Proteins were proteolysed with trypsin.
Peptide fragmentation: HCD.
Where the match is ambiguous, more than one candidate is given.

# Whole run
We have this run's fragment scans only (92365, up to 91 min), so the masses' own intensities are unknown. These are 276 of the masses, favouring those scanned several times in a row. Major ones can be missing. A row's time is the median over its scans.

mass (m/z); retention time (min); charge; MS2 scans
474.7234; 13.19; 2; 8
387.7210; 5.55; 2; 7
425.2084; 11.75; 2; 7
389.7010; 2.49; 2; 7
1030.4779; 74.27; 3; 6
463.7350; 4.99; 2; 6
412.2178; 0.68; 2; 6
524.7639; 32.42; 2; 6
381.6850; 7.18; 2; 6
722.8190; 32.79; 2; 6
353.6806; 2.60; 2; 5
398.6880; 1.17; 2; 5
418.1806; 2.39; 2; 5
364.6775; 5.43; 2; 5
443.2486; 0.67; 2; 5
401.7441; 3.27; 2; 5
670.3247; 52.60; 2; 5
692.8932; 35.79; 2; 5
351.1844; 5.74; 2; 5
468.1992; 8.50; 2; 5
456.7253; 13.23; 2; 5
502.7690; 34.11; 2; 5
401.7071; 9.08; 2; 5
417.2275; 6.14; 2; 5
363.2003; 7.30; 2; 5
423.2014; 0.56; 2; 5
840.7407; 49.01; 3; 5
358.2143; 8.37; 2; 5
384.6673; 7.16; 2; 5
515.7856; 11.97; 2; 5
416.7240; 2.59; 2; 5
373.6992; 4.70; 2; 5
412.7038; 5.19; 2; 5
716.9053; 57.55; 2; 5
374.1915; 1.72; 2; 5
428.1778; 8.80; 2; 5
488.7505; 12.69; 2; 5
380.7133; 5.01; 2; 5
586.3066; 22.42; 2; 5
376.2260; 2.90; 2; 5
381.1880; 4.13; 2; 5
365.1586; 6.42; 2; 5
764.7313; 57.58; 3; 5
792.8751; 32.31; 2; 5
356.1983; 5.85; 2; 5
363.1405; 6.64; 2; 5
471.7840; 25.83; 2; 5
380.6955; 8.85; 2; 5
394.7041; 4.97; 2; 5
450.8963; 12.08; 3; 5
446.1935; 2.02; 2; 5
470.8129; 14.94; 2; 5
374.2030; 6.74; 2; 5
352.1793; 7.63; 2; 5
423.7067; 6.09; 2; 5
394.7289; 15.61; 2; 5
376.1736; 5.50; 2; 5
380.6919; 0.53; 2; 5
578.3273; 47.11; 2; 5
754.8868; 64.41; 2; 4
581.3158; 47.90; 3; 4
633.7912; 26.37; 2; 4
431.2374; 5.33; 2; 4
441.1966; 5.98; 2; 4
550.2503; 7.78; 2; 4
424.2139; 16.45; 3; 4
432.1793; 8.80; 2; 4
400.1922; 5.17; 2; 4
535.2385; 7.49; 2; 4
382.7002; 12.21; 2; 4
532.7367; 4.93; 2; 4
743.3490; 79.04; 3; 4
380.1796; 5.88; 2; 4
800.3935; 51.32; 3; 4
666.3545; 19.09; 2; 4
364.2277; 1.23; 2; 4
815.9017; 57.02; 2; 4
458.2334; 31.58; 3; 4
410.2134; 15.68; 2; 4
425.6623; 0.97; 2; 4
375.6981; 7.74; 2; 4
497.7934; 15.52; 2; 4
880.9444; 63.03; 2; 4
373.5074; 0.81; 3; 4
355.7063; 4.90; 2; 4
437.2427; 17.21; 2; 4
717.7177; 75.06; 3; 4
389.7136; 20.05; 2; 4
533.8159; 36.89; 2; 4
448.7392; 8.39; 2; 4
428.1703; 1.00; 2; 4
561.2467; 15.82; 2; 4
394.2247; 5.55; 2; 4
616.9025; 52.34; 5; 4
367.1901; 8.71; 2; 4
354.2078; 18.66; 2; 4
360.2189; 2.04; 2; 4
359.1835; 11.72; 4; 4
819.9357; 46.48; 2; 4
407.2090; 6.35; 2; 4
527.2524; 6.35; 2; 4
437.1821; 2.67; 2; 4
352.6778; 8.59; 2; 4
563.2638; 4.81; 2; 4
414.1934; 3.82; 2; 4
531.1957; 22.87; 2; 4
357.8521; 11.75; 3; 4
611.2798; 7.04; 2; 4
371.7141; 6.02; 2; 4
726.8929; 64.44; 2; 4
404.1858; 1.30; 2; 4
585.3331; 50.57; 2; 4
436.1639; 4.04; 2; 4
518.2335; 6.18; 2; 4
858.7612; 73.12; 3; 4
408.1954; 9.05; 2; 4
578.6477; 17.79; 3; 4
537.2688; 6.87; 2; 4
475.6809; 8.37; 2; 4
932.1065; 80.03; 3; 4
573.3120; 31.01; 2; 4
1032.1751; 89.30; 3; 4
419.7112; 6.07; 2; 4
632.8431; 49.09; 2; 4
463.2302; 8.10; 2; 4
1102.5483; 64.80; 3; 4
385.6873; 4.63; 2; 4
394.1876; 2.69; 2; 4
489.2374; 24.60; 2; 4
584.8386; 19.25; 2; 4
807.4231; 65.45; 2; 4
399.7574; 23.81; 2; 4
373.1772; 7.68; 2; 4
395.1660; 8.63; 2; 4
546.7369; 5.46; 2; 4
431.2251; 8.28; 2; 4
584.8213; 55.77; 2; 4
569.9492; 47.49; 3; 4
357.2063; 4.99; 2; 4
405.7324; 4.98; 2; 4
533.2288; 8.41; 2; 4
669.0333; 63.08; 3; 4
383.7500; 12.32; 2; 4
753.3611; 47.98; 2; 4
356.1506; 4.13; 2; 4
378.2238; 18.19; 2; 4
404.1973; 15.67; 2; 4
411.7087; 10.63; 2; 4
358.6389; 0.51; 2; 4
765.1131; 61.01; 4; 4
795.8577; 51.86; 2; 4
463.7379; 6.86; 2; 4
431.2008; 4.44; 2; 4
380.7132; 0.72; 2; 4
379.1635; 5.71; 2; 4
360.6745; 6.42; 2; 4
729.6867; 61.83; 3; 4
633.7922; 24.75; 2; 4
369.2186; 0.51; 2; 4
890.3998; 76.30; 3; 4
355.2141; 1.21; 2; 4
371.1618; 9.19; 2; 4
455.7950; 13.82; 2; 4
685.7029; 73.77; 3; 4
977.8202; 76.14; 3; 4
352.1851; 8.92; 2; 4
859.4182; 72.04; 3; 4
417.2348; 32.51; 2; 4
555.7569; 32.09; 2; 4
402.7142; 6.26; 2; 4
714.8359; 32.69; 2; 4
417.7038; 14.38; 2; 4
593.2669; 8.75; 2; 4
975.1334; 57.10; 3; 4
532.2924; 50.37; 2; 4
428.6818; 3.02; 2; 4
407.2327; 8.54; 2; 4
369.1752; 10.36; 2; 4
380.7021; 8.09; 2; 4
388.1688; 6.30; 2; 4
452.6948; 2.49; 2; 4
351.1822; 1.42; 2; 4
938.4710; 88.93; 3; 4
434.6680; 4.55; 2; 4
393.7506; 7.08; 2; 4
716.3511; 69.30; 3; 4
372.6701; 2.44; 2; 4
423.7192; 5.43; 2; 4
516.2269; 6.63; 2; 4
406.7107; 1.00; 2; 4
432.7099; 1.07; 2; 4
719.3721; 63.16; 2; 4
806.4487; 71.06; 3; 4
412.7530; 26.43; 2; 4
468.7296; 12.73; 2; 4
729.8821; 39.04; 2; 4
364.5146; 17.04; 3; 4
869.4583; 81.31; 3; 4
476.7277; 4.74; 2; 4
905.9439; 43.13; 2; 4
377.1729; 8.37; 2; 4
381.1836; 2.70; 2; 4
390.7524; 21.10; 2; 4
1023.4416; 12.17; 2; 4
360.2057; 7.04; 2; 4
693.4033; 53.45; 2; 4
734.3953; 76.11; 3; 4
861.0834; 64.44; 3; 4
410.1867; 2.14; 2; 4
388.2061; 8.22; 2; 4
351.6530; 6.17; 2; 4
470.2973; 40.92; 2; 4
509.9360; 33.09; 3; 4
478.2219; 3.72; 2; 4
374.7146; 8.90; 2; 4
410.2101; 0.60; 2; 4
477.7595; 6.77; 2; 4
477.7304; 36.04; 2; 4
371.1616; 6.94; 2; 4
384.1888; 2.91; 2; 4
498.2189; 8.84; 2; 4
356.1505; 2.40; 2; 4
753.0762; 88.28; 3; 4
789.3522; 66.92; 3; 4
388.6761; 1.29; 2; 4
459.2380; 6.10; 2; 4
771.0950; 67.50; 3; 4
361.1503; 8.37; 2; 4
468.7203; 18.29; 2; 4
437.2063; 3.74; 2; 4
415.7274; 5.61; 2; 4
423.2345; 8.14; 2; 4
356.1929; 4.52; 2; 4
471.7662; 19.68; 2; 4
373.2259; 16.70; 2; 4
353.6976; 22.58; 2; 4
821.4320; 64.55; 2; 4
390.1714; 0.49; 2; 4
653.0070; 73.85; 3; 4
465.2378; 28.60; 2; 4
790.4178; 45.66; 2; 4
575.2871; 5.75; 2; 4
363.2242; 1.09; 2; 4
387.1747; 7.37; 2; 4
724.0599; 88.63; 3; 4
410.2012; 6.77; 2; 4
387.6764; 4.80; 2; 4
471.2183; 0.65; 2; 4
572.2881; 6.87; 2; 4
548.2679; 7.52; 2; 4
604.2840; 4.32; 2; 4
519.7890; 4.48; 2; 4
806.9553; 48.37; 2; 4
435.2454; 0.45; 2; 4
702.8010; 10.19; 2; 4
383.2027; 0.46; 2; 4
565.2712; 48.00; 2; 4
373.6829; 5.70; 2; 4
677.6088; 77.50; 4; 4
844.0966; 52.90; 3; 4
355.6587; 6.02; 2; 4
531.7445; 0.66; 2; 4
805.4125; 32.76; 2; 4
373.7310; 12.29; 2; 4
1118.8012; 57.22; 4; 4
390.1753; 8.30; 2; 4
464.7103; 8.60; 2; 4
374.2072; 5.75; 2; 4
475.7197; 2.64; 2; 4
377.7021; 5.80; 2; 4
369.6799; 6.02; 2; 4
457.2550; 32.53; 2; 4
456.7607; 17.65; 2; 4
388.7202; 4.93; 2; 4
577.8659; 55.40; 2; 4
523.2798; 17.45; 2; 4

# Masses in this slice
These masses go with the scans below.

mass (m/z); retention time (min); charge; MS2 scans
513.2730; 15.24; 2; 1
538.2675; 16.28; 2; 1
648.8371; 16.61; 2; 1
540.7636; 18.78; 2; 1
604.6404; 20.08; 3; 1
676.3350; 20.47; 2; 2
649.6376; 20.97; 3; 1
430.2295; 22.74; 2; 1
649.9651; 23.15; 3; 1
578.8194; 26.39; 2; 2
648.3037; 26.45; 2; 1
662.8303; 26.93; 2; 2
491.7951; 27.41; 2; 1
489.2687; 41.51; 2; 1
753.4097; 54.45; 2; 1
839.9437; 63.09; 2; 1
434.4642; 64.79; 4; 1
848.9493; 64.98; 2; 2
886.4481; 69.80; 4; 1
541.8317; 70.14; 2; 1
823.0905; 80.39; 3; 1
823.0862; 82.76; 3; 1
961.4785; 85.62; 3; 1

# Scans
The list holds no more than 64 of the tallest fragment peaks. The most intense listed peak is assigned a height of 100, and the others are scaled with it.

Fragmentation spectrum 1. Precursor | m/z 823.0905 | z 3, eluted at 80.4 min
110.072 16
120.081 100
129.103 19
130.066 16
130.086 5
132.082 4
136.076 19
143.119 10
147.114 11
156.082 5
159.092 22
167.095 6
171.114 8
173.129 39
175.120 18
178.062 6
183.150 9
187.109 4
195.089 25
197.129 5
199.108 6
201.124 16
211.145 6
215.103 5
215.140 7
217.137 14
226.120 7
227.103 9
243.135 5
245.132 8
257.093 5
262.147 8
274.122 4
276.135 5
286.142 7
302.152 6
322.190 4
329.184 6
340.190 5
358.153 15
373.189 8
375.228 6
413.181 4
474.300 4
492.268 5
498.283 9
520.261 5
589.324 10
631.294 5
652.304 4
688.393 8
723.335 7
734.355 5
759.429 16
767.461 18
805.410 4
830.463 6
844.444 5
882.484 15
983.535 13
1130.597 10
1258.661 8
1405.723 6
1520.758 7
Candidates:
#1 SIQPFGAFVDFGAFTDGLVHVSR (fairly confident)
Matched peaks: 175.120 = y1, 498.283 = y4, 767.461 = y7, 882.484 = y8, 983.535 = y9, 492.268 = y9^2+, 1130.597 = y10, 1258.661 = y12, 1405.723 = y13, 1520.758 = y14, 201.124 = b2, 329.184 = b3, 375.228 = y7-18^2+, 173.129 = a2, 143.119 = int GL-28, 171.114 = int GL, 187.109 = int VS, 215.103 = int VD, 217.137 = int PF-28, 226.120 = int QP, 245.132 = int PF, 276.135 = int FGA, 286.142 = int DGL, 302.152 = int PFG, 373.189 = int QPF, 520.261 = int PFGAF, 110.072 = immonium H, 120.081 = immonium F

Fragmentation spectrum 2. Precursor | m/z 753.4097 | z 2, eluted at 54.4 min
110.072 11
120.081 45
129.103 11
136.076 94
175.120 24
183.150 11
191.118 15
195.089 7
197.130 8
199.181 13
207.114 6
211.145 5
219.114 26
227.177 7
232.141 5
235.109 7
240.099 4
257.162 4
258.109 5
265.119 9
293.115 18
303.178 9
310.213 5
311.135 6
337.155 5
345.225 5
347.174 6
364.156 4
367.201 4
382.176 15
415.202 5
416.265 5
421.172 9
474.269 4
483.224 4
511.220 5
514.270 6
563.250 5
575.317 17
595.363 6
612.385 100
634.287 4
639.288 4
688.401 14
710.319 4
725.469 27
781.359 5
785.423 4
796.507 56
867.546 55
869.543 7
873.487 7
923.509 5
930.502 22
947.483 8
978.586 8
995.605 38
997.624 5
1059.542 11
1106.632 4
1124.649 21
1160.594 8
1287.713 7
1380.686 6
Candidates:
#1 FAYEQAAIPVIAGR (confident)
Matched peaks: 175.120 = y1, 232.141 = y2, 303.178 = y3, 416.265 = y4, 612.385 = y6, 725.469 = y7, 796.507 = y8, 867.546 = y9, 995.605 = y10, 1124.649 = y11, 1287.713 = y12, 219.114 = b2, 382.176 = b3, 511.220 = b4, 710.319 = b6, 781.359 = b7, 595.363 = y6-17, 978.586 = y10-17, 1106.632 = y11-18, 191.118 = a2, 483.224 = a4, 183.150 = int IP-28, 197.130 = int PV, 207.114 = int AY-28, 211.145 = int IP, 235.109 = int AY, 240.099 = int EQ-18, 258.109 = int EQ, 265.119 = int YE-28, 293.115 = int YE, 310.213 = int IPV, 421.172 = int YEQ, 120.081 = immonium F, 136.076 = immonium Y

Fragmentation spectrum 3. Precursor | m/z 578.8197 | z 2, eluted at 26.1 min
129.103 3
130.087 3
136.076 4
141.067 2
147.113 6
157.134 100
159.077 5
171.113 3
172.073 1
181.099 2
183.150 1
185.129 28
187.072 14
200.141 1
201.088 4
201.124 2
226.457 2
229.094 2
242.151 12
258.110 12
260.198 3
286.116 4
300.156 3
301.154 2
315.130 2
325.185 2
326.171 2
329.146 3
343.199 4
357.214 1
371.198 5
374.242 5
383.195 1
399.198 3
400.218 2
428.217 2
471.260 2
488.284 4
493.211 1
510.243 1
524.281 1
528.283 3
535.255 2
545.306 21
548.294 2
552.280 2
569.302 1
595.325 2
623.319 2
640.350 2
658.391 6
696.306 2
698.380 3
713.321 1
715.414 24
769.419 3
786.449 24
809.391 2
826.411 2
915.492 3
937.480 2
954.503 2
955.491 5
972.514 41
Candidates:
#1 AIGEAGLGNNIK (confident)
Matched peaks: 147.113 = y1, 260.198 = y2, 374.242 = y3, 488.284 = y4, 545.306 = y5, 658.391 = y6, 715.414 = y7, 786.449 = y8, 915.492 = y9, 972.514 = y10, 185.129 = b2, 242.151 = b3, 371.198 = b4, 129.103 = y1-18, 130.087 = y1-17, 357.214 = y3-17, 471.260 = y4-17, 528.283 = y5-17, 698.380 = y7-17, 769.419 = y8-17, 954.503 = y10-18, 955.491 = y10-17, 157.134 = a2, 343.199 = a4, 159.077 = int GE-28, 171.113 = int IG, 172.073 = int GN, 187.072 = int GE, 201.088 = int EA, 229.094 = int NN, 258.110 = int GEA, 286.116 = int GNN, 300.156 = int IGE, 315.130 = int GEAG, 399.198 = int LGNN

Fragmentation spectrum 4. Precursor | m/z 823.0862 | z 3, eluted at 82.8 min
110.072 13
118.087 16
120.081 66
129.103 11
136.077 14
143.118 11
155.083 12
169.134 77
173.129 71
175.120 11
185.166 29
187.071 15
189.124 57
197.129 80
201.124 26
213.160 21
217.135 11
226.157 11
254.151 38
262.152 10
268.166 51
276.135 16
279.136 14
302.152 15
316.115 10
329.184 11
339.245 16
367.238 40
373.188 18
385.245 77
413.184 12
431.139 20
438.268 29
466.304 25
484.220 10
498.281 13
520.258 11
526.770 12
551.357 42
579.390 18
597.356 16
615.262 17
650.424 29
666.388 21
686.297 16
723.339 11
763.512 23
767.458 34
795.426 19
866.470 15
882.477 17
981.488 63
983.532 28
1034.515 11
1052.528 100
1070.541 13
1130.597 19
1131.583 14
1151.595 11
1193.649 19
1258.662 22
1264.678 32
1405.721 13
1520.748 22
The same precursor as scan 1, but 2 min later. The peaks in common include scan 1's y4, y7, y8, y9, y10, y12, y13 and y14.
Candidates:
#1 SIQPFGAFVDFGAFTDGLVHVSR (confident)
Matched peaks: 175.120 = y1, 262.152 = y2, 498.281 = y4, 597.356 = y5, 767.458 = y7, 882.477 = y8, 983.532 = y9, 1130.597 = y10, 1258.662 = y12, 1405.721 = y13, 1520.748 = y14, 201.124 = b2, 329.184 = b3, 173.129 = a2, 276.135 = int FGA, 302.152 = int PFG, 373.188 = int QPF, 520.258 = int PFGAF, 110.072 = immonium H, 120.081 = immonium F

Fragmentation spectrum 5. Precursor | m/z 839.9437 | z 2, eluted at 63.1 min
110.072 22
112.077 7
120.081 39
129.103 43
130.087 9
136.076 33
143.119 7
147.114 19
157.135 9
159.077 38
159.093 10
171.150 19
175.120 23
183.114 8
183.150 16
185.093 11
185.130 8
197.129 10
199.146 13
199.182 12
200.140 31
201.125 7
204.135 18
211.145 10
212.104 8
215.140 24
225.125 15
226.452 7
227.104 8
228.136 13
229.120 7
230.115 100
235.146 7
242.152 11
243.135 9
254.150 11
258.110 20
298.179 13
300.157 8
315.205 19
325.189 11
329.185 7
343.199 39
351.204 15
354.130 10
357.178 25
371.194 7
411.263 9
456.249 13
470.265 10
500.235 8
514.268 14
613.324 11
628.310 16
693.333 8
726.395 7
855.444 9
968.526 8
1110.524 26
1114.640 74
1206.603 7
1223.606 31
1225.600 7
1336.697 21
Candidates:
#1 TGALLLDGNT(-h2o)LNYFGK (tentative)
#2 TGALLLD(-h2o)GNTLNYFGK (doubtful)
Matched peaks (best match): 147.114 = y1, 204.135 = y2, 351.204 = y3, 514.268 = y4, 628.310 = y5, 1110.524 = y10, 1223.606 = y11, 1336.697 = y12, 159.077 = b2, 230.115 = b3, 343.199 = b4, 129.103 = y1-18, 130.087 = y1-17, 212.104 = b3-18, 325.189 = b4-18, 315.205 = a4, 157.135 = int AL-28, 185.130 = int AL, 197.129 = int T(-h2o)L, 200.140 = int LN-28, 201.125 = int LD-28, 228.136 = int LN, 229.120 = int LD, 242.152 = int GAL, 120.081 = immonium F, 136.076 = immonium Y

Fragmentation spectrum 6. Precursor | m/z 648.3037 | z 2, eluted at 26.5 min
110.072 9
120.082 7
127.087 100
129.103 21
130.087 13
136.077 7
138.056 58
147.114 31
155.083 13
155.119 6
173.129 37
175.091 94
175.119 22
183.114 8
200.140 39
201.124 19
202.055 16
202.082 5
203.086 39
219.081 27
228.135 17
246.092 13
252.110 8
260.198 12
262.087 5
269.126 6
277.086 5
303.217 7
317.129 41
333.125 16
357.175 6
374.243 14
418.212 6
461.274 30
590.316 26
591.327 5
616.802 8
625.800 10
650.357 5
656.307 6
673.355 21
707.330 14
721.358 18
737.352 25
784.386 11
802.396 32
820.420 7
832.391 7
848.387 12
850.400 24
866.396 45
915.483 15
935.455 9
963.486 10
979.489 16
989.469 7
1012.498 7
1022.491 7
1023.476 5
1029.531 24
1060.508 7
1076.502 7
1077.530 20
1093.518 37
Candidates:
#1 AMNLEM(ox)ESNLK (tentative)
#2 AM(ox)NLEMESNLK (tentative)
Matched peaks (best match): 147.114 = y1, 260.198 = y2, 374.243 = y3, 461.274 = y4, 590.316 = y5, 737.352 = y6, 866.396 = y7, 979.489 = y8, 1093.518 = y9, 203.086 = b2, 317.129 = b3, 129.103 = y1-18, 130.087 = y1-17, 673.355 = y6-64, 802.396 = y7-64, 848.387 = y7-18, 915.483 = y8-64, 1029.531 = y9-64, 1076.502 = y9-17, 175.091 = a2, 357.175 = int NLE

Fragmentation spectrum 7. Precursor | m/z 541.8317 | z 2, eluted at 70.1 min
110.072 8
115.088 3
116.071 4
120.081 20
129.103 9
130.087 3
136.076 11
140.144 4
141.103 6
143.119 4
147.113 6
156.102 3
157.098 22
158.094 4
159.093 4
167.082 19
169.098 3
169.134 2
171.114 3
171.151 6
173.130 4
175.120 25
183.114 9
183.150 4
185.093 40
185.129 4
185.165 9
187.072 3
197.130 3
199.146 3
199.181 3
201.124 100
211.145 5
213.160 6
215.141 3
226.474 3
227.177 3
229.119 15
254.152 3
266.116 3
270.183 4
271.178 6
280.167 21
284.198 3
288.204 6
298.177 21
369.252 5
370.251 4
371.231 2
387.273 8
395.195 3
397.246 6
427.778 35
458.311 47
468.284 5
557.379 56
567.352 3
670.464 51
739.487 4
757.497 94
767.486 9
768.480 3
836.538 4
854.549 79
Candidates:
#1 DLPSLVAVLR (confident)
Matched peaks: 175.120 = y1, 288.204 = y2, 387.273 = y3, 458.311 = y4, 557.379 = y5, 670.464 = y6, 757.497 = y7, 854.549 = y8, 427.778 = y8^2+, 229.119 = b2, 158.094 = y1-17, 271.178 = y2-17, 370.251 = y3-17, 739.487 = y7-18, 836.538 = y8-18, 395.195 = b4-18, 201.124 = a2, 298.177 = a3, 143.119 = int VA-28, 157.098 = int PS-28, 167.082 = int PS-18, 171.114 = int VA, 183.150 = int LP-28, 185.093 = int PS, 185.165 = int LV-28, 211.145 = int LP, 213.160 = int LV, 270.183 = int VAV, 284.198 = int LVA, 371.231 = int SLVA, 397.246 = int PSLV, 468.284 = int PSLVA, 567.352 = int PSLVAV

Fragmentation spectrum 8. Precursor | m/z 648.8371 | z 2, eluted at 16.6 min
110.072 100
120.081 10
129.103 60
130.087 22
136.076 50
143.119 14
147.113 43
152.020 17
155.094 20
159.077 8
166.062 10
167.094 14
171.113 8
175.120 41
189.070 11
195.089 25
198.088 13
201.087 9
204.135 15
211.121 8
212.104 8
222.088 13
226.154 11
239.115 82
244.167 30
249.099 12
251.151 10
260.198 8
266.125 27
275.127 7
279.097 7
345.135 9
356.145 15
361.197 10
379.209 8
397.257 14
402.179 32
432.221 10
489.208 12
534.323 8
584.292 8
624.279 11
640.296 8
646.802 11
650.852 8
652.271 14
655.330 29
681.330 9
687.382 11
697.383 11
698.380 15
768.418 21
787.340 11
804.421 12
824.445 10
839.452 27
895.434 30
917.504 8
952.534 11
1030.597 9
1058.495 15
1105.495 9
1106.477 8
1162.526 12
Candidates:
#1 GSAELAIATHNGR (confident)
Matched peaks: 175.120 = y1, 584.292 = y5, 655.330 = y6, 768.418 = y7, 839.452 = y8, 952.534 = y9, 198.088 = b3-18, 110.072 = immonium H

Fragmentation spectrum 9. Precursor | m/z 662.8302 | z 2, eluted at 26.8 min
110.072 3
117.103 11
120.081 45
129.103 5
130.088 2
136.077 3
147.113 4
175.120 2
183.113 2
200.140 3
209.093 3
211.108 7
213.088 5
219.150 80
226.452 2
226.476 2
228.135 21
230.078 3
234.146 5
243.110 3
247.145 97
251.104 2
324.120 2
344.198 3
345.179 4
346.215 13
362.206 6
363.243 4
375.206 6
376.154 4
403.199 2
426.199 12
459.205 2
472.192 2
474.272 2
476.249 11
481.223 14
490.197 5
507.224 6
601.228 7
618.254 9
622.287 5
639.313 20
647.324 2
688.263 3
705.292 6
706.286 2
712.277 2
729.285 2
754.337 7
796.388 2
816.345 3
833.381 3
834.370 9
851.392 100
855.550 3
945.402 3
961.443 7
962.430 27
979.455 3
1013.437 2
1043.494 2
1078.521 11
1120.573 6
Candidates:
#1 VFVQPDYNQSK (confident)
Matched peaks: 147.113 = y1, 234.146 = y2, 362.206 = y3, 476.249 = y4, 639.313 = y5, 754.337 = y6, 851.392 = y7, 426.199 = y7^2+, 979.455 = y8, 1078.521 = y9, 247.145 = b2, 346.215 = b3, 474.272 = b4, 129.103 = y1-18, 130.088 = y1-17, 344.198 = y3-18, 345.179 = y3-17, 622.287 = y5-17, 833.381 = y7-18, 834.370 = y7-17, 961.443 = y8-18, 962.430 = y8-17, 481.223 = y8-18^2+, 219.150 = a2, 200.140 = int VQ-28, 213.088 = int PD, 228.135 = int VQ, 243.110 = int NQ, 375.206 = int FVQ, 376.154 = int PDY, 490.197 = int PDYN, 618.254 = int PDYNQ, 120.081 = immonium F, 136.077 = immonium Y

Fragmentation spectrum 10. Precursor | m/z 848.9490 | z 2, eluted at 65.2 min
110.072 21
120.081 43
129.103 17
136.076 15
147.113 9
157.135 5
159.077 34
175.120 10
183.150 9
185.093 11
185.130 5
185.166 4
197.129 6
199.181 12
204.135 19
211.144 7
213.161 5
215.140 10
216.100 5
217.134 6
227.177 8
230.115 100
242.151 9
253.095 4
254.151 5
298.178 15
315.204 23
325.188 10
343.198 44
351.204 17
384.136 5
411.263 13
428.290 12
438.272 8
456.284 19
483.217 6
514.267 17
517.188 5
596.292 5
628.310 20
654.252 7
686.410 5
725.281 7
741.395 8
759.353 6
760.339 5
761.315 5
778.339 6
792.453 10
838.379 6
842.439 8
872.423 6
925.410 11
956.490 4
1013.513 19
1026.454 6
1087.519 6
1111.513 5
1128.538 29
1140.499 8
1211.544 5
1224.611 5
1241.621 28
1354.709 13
Candidates:
#1 TGALLLDGNTLNYFGK (confident)
Matched peaks: 147.113 = y1, 204.135 = y2, 351.204 = y3, 514.267 = y4, 628.310 = y5, 741.395 = y6, 842.439 = y7, 1013.513 = y9, 1128.538 = y10, 1241.621 = y11, 1354.709 = y12, 159.077 = b2, 230.115 = b3, 343.198 = b4, 456.284 = b5, 129.103 = y1-18, 1111.513 = y10-17, 325.188 = b4-18, 438.272 = b5-18, 315.204 = a4, 428.290 = a5, 157.135 = int AL-28, 185.130 = int AL, 197.129 = int TL-18, 199.181 = int LL-28, 215.140 = int TL, 216.100 = int NT, 227.177 = int LL, 242.151 = int GAL, 120.081 = immonium F, 136.076 = immonium Y

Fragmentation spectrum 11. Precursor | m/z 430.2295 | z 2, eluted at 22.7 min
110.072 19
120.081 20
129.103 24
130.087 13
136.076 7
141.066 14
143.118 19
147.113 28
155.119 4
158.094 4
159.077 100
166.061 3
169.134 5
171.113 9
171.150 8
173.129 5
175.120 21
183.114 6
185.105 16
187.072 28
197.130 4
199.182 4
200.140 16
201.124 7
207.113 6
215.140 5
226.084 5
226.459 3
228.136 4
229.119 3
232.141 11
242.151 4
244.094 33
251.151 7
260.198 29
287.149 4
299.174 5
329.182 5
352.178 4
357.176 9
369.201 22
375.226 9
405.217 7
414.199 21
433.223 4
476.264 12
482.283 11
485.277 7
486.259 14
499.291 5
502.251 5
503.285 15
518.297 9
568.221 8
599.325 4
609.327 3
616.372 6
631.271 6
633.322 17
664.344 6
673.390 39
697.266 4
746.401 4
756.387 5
Candidates:
#1 DAGIQDIK (confident)
Matched peaks: 147.113 = y1, 260.198 = y2, 375.226 = y3, 503.285 = y4, 616.372 = y5, 673.390 = y6, 187.072 = b2, 244.094 = b3, 357.176 = b4, 129.103 = y1-18, 130.087 = y1-17, 485.277 = y4-18, 486.259 = y4-17, 226.084 = b3-18, 159.077 = a2, 329.182 = a4, 143.118 = int GI-28, 171.113 = int GI, 201.124 = int DI-28, 229.119 = int DI, 242.151 = int IQ, 299.174 = int GIQ, 414.199 = int GIQD

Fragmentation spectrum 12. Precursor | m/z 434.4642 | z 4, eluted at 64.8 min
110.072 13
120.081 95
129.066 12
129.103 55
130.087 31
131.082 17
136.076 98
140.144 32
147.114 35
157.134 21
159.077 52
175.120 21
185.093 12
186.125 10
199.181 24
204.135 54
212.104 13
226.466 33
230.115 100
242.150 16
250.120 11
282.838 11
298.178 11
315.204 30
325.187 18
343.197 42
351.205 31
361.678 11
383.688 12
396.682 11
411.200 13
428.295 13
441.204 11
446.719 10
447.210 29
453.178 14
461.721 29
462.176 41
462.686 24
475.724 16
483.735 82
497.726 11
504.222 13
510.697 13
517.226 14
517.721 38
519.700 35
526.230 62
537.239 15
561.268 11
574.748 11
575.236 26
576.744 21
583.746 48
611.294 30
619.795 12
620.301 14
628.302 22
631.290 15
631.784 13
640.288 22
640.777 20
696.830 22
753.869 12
Candidates: unidentified

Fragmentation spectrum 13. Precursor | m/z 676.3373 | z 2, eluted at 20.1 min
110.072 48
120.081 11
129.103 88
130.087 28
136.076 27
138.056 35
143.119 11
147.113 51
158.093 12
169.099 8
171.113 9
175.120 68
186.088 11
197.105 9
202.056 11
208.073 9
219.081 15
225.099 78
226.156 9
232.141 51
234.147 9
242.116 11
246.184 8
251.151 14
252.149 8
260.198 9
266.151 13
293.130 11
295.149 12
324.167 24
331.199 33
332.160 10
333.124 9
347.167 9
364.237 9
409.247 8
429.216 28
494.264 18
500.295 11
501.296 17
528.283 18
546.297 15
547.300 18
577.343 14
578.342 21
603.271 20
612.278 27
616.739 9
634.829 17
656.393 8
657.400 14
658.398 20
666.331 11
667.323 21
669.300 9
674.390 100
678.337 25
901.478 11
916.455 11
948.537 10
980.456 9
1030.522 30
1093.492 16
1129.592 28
Candidates:
#1 AM(ox)NAAGQVVYPSK (confident)
Matched peaks: 147.113 = y1, 234.147 = y2, 331.199 = y3, 494.264 = y4, 219.081 = b2, 333.124 = b3, 129.103 = y1-18, 130.087 = y1-17, 674.390 = y6-18, 136.076 = immonium Y

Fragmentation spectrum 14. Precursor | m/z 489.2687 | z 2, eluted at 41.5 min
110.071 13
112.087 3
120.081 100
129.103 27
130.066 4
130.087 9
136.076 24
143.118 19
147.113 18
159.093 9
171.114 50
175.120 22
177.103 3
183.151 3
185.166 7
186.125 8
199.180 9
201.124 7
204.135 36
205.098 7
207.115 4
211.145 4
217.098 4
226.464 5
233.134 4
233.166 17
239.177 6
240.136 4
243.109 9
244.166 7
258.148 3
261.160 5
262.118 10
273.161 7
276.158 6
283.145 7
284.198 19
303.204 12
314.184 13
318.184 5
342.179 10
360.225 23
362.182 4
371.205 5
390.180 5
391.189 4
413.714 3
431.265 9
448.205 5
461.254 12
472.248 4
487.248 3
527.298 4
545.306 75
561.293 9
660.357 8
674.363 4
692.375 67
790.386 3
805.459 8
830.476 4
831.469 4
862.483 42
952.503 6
Candidates:
#1 FGIVLGDEK (confident)
Matched peaks: 147.113 = y1, 276.158 = y2, 391.189 = y3, 448.205 = y4, 561.293 = y5, 660.357 = y6, 830.476 = y8, 205.098 = b2, 318.184 = b3, 129.103 = y1-18, 130.087 = y1-17, 258.148 = y2-18, 177.103 = a2, 120.081 = immonium F

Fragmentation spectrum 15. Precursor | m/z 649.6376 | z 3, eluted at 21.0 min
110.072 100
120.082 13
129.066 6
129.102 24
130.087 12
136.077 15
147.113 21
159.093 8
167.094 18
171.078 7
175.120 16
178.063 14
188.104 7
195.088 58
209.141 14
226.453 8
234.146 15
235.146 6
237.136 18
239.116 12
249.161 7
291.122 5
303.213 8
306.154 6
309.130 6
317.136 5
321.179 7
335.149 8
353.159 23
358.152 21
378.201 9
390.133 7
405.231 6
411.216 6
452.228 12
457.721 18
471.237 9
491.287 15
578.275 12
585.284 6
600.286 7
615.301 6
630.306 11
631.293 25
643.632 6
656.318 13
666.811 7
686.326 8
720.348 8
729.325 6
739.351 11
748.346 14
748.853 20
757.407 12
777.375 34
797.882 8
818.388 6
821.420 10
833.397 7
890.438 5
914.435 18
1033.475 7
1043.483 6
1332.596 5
Candidates:
#1 NTHVYAFAEHGNDLGSSK (confident)
Matched peaks: 147.113 = y1, 234.146 = y2, 321.179 = y3, 378.201 = y4, 491.287 = y5, 720.348 = y7, 777.375 = y8, 914.435 = y9, 457.721 = y9^2+, 1043.483 = y10, 631.293 = y12^2+, 666.811 = y13^2+, 748.346 = y14^2+, 797.882 = y15^2+, 353.159 = b3, 452.228 = b4, 686.326 = b6, 833.397 = b7, 1033.475 = b9, 129.102 = y1-18, 130.087 = y1-17, 237.136 = y5-18^2+, 739.351 = y14-18^2+, 335.149 = b3-18, 188.104 = a2, 643.632 = precursor-18^3+, 167.094 = int HG-28, 195.088 = int HG, 239.116 = int TH, 309.130 = int HGN, 471.237 = int HVYA, 110.072 = immonium H, 120.082 = immonium F, 136.077 = immonium Y, 748.853 = y14^2+ 13C

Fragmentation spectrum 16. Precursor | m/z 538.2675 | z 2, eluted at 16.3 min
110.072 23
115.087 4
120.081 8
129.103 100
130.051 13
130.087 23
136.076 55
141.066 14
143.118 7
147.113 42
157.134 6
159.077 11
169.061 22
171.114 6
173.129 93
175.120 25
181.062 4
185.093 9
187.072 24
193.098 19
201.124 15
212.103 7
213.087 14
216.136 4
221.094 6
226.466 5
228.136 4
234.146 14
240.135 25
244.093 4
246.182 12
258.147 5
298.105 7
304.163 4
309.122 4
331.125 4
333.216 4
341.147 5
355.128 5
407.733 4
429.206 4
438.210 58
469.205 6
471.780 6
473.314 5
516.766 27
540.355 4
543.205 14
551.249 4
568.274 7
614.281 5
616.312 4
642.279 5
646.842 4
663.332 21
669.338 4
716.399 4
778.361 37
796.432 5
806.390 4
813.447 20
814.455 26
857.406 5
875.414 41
Candidates:
#1 SLPDSNEVSK (confident)
Matched peaks: 147.113 = y1, 234.146 = y2, 333.216 = y3, 663.332 = y6, 778.361 = y7, 875.414 = y8, 438.210 = y8^2+, 201.124 = b2, 614.281 = b6, 129.103 = y1-18, 130.087 = y1-17, 216.136 = y2-18, 857.406 = y8-18, 429.206 = y8-18^2+, 173.129 = a2, 331.125 = int SNE, 543.205 = int PDSNE, 642.279 = int PDSNEV

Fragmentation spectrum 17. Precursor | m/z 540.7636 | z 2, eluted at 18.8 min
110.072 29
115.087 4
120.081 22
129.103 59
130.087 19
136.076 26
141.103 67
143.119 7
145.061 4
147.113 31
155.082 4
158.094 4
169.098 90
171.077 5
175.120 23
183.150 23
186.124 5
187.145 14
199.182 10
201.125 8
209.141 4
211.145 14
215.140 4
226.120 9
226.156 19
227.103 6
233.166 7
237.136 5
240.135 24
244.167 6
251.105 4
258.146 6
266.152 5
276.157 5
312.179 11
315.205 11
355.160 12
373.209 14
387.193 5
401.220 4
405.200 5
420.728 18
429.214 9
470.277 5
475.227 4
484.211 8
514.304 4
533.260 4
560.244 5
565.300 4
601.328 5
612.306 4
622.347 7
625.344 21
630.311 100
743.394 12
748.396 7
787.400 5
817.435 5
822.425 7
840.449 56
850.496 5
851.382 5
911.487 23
Candidates:
#1 GSSTFVEPEK (fairly confident)
Matched peaks: 147.113 = y1, 276.157 = y2, 373.209 = y3, 748.396 = y6, 145.061 = b2, 129.103 = y1-18, 130.087 = y1-17, 258.146 = y2-18, 120.081 = immonium F

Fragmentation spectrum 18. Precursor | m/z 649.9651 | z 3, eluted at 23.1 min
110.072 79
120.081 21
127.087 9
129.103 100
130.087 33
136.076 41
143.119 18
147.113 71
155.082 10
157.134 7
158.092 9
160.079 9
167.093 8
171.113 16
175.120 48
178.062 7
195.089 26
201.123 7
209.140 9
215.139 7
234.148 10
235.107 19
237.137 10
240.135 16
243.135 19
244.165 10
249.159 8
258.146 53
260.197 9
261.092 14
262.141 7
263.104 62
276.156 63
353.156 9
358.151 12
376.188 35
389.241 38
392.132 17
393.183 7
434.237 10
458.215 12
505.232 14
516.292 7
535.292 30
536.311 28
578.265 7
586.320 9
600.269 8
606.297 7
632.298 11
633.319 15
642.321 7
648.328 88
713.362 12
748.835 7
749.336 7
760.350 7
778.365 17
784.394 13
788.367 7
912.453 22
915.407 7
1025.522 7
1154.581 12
Candidates:
#1 NTHVYAFAEHGN(deam)DLGSSK (tentative)
Matched peaks: 147.113 = y1, 234.148 = y2, 606.297 = y6, 778.365 = y8, 915.407 = y9, 458.215 = y9^2+, 748.835 = y14^2+, 578.265 = y16^3+, 353.156 = b3, 129.103 = y1-18, 130.087 = y1-17, 237.137 = y5-18^2+, 760.350 = y8-18, 240.135 = int LGS-18, 258.146 = int LGS, 110.072 = immonium H, 120.081 = immonium F, 136.076 = immonium Y, 749.336 = y14^2+ 13C

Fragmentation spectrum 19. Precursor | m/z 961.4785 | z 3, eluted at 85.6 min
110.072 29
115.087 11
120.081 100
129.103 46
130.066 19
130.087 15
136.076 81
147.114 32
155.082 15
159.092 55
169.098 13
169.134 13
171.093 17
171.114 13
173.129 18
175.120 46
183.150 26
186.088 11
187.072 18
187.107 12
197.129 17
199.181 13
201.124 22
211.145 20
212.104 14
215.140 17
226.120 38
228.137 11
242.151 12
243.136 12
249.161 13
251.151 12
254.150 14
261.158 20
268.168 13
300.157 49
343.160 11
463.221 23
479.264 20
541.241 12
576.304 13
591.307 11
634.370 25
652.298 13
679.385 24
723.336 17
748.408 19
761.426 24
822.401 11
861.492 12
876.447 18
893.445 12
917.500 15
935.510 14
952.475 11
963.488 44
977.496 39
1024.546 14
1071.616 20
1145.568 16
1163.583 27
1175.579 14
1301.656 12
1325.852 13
Candidates:
#1 DALYILSAGSSDFLQNYYINPYINK (tentative)
#2 DALYLLSAGSSDFLQNYYINPYINK (doubtful)
#3 DALYIISAGSSDFLQNYYINPYLNK (doubtful)
Matched peaks (best match): 147.114 = y1, 261.158 = y2, 748.408 = y6, 861.492 = y7, 1024.546 = y8, 1301.656 = y10, 187.072 = b2, 300.157 = b3, 463.221 = b4, 576.304 = b5, 129.103 = y1-18, 130.087 = y1-17, 1145.568 = y20-17^2+, 1175.579 = b12-18, 120.081 = immonium F, 136.076 = immonium Y

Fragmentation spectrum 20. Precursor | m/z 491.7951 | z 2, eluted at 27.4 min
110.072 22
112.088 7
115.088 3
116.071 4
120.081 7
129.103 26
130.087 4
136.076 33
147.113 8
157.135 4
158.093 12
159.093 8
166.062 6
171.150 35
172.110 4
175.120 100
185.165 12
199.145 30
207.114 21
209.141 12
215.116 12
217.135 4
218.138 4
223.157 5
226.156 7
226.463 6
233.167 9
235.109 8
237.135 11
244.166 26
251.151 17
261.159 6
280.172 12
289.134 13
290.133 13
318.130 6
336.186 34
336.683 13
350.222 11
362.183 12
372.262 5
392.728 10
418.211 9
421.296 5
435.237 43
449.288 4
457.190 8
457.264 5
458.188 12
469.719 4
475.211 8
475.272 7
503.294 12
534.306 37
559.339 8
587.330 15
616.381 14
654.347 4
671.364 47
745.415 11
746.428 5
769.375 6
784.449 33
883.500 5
Candidates:
#1 VVIHVPYR (confident)
Matched peaks: 175.120 = y1, 435.237 = y3, 534.306 = y4, 671.364 = y5, 336.186 = y5^2+, 784.449 = y6, 392.728 = y6^2+, 199.145 = b2, 449.288 = b4, 158.093 = y1-17, 418.211 = y3-17, 171.150 = a2, 421.296 = a4, 209.141 = int HV-28, 223.157 = int IH-28, 237.135 = int HV, 251.151 = int IH, 350.222 = int VIH, 110.072 = immonium H, 112.088 = immonium R-17, 136.076 = immonium Y

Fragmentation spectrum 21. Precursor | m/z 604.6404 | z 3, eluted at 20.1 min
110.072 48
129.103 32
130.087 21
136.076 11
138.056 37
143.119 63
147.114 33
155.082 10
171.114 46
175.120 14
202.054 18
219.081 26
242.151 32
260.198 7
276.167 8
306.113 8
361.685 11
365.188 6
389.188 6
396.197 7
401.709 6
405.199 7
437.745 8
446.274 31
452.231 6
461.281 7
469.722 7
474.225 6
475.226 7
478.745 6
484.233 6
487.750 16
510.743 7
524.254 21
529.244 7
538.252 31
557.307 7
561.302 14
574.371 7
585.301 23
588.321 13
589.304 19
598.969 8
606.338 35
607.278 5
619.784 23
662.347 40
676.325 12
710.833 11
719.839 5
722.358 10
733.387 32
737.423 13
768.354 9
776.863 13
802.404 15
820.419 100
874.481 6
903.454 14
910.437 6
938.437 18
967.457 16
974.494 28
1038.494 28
Candidates:
#1 RGEIEHSEHYLSNLK (confident)
Matched peaks: 147.114 = y1, 260.198 = y2, 737.423 = y6, 874.481 = y7, 437.745 = y7^2+, 585.301 = b5, 722.358 = b6, 361.685 = b6^2+, 405.199 = b7^2+, 938.437 = b8, 469.722 = b8^2+, 538.252 = b9^2+, 619.784 = b10^2+, 676.325 = b11^2+, 719.839 = b12^2+, 776.863 = b13^2+, 129.103 = y1-18, 130.087 = y1-17, 396.197 = b7-18^2+, 529.244 = b9-18^2+, 710.833 = b12-18^2+, 768.354 = b13-17^2+, 557.307 = a5, 910.437 = a8, 598.969 = precursor-17^3+, 110.072 = immonium H, 136.076 = immonium Y
Probably mixed in: AVAM(ox)SATDGLTR [z=2] - 171.114 = b2, 175.120 = y1, 242.151 = b3, 276.167 = y2, 389.188 = b4, 446.274 = y4, 561.302 = y5, 662.347 = y6, 733.387 = y7, 820.419 = y8, 967.457 = y9, 1038.494 = y10

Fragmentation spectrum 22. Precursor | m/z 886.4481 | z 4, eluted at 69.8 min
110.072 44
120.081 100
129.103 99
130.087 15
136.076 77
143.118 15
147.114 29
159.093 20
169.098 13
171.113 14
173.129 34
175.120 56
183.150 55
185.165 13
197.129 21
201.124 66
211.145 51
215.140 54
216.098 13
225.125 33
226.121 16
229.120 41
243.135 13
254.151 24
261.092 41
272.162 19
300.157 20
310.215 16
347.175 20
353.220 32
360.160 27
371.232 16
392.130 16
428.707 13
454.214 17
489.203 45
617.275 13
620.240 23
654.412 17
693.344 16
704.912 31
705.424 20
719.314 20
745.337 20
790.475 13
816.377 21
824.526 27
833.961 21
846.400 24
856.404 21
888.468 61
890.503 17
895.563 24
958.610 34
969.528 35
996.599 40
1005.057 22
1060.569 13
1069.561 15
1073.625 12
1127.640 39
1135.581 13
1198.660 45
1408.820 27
Candidates:
#1 DIMEMVAPAGPMYQAGTLSGNPLAMTAGIHTLKR (confident)
Matched peaks: 175.120 = y1, 654.412 = y5, 824.526 = y7, 895.563 = y8, 996.599 = y9, 1127.640 = y10, 1408.820 = y13, 704.912 = y13^2+, 833.961 = y16^2+, 890.503 = y17^2+, 969.528 = y19^2+, 1005.057 = y20^2+, 229.120 = b2, 360.160 = b3, 489.203 = b4, 620.240 = b5, 719.314 = b6, 1060.569 = y21-17^2+, 201.124 = a2, 143.118 = int VA-28, 169.098 = int AP, 171.113 = int VA, 183.150 = int PL-28, 197.129 = int TL-18, 211.145 = int PL, 215.140 = int TL, 226.121 = int PAG, 254.151 = int GTL-18, 261.092 = int ME, 272.162 = int GTL, 392.130 = int MEM, 454.214 = int PAGPM, 617.275 = int PAGPMY, 110.072 = immonium H, 136.076 = immonium Y

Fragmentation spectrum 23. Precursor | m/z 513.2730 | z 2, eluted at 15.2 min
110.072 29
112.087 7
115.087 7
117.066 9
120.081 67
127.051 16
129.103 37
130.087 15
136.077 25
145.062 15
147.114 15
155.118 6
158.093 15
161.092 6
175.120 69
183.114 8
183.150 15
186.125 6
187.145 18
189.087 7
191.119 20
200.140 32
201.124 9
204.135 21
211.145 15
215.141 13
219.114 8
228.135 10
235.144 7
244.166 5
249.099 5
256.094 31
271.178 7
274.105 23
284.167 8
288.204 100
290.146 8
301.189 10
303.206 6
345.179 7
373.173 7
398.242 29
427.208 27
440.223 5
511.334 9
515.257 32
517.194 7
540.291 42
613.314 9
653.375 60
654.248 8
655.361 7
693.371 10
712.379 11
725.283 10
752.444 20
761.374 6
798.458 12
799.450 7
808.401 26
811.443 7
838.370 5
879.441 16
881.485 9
Candidates:
#1 GSEVLLHDR (confident)
Matched peaks: 175.120 = y1, 290.146 = y2, 427.208 = y3, 540.291 = y4, 653.375 = y5, 752.444 = y6, 881.485 = y7, 145.062 = b2, 274.105 = b3, 373.173 = b4, 158.093 = y1-17, 127.051 = b2-18, 256.094 = b3-18, 117.066 = a2, 345.179 = a4, 110.072 = immonium H, 112.087 = immonium R-17

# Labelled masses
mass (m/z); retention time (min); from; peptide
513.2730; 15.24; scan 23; GSEVLLHDR
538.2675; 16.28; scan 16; SLPDSNEVSK
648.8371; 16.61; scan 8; GSAELAIATHNGR
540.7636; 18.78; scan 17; GSSTFVEPEK
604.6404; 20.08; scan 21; RGEIEHSEHYLSNLK
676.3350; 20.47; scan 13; AM(ox)NAAGQVVYPSK
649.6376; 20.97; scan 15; NTHVYAFAEHGNDLGSSK
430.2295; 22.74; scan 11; DAGIQDIK
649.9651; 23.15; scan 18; NTHVYAFAEHGN(deam)DLGSSK (only a guess)
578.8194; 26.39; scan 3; AIGEAGLGNNIK
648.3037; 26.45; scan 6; AMNLEM(ox)ESNLK (site uncertain)
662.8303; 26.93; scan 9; VFVQPDYNQSK
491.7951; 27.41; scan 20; VVIHVPYR
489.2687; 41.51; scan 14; FGIVLGDEK
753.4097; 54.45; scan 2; FAYEQAAIPVIAGR
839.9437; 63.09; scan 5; TGALLLDGNT(-h2o)LNYFGK (site uncertain)
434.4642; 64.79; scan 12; unknown
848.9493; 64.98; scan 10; TGALLLDGNTLNYFGK
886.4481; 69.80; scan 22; DIMEMVAPAGPMYQAGTLSGNPLAMTAGIHTLKR
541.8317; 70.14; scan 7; DLPSLVAVLR
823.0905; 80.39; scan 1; SIQPFGAFVDFGAFTDGLVHVSR
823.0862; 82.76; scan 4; SIQPFGAFVDFGAFTDGLVHVSR
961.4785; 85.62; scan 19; DALYILSAGSSDFLQNYYINPYINK (I or L uncertain)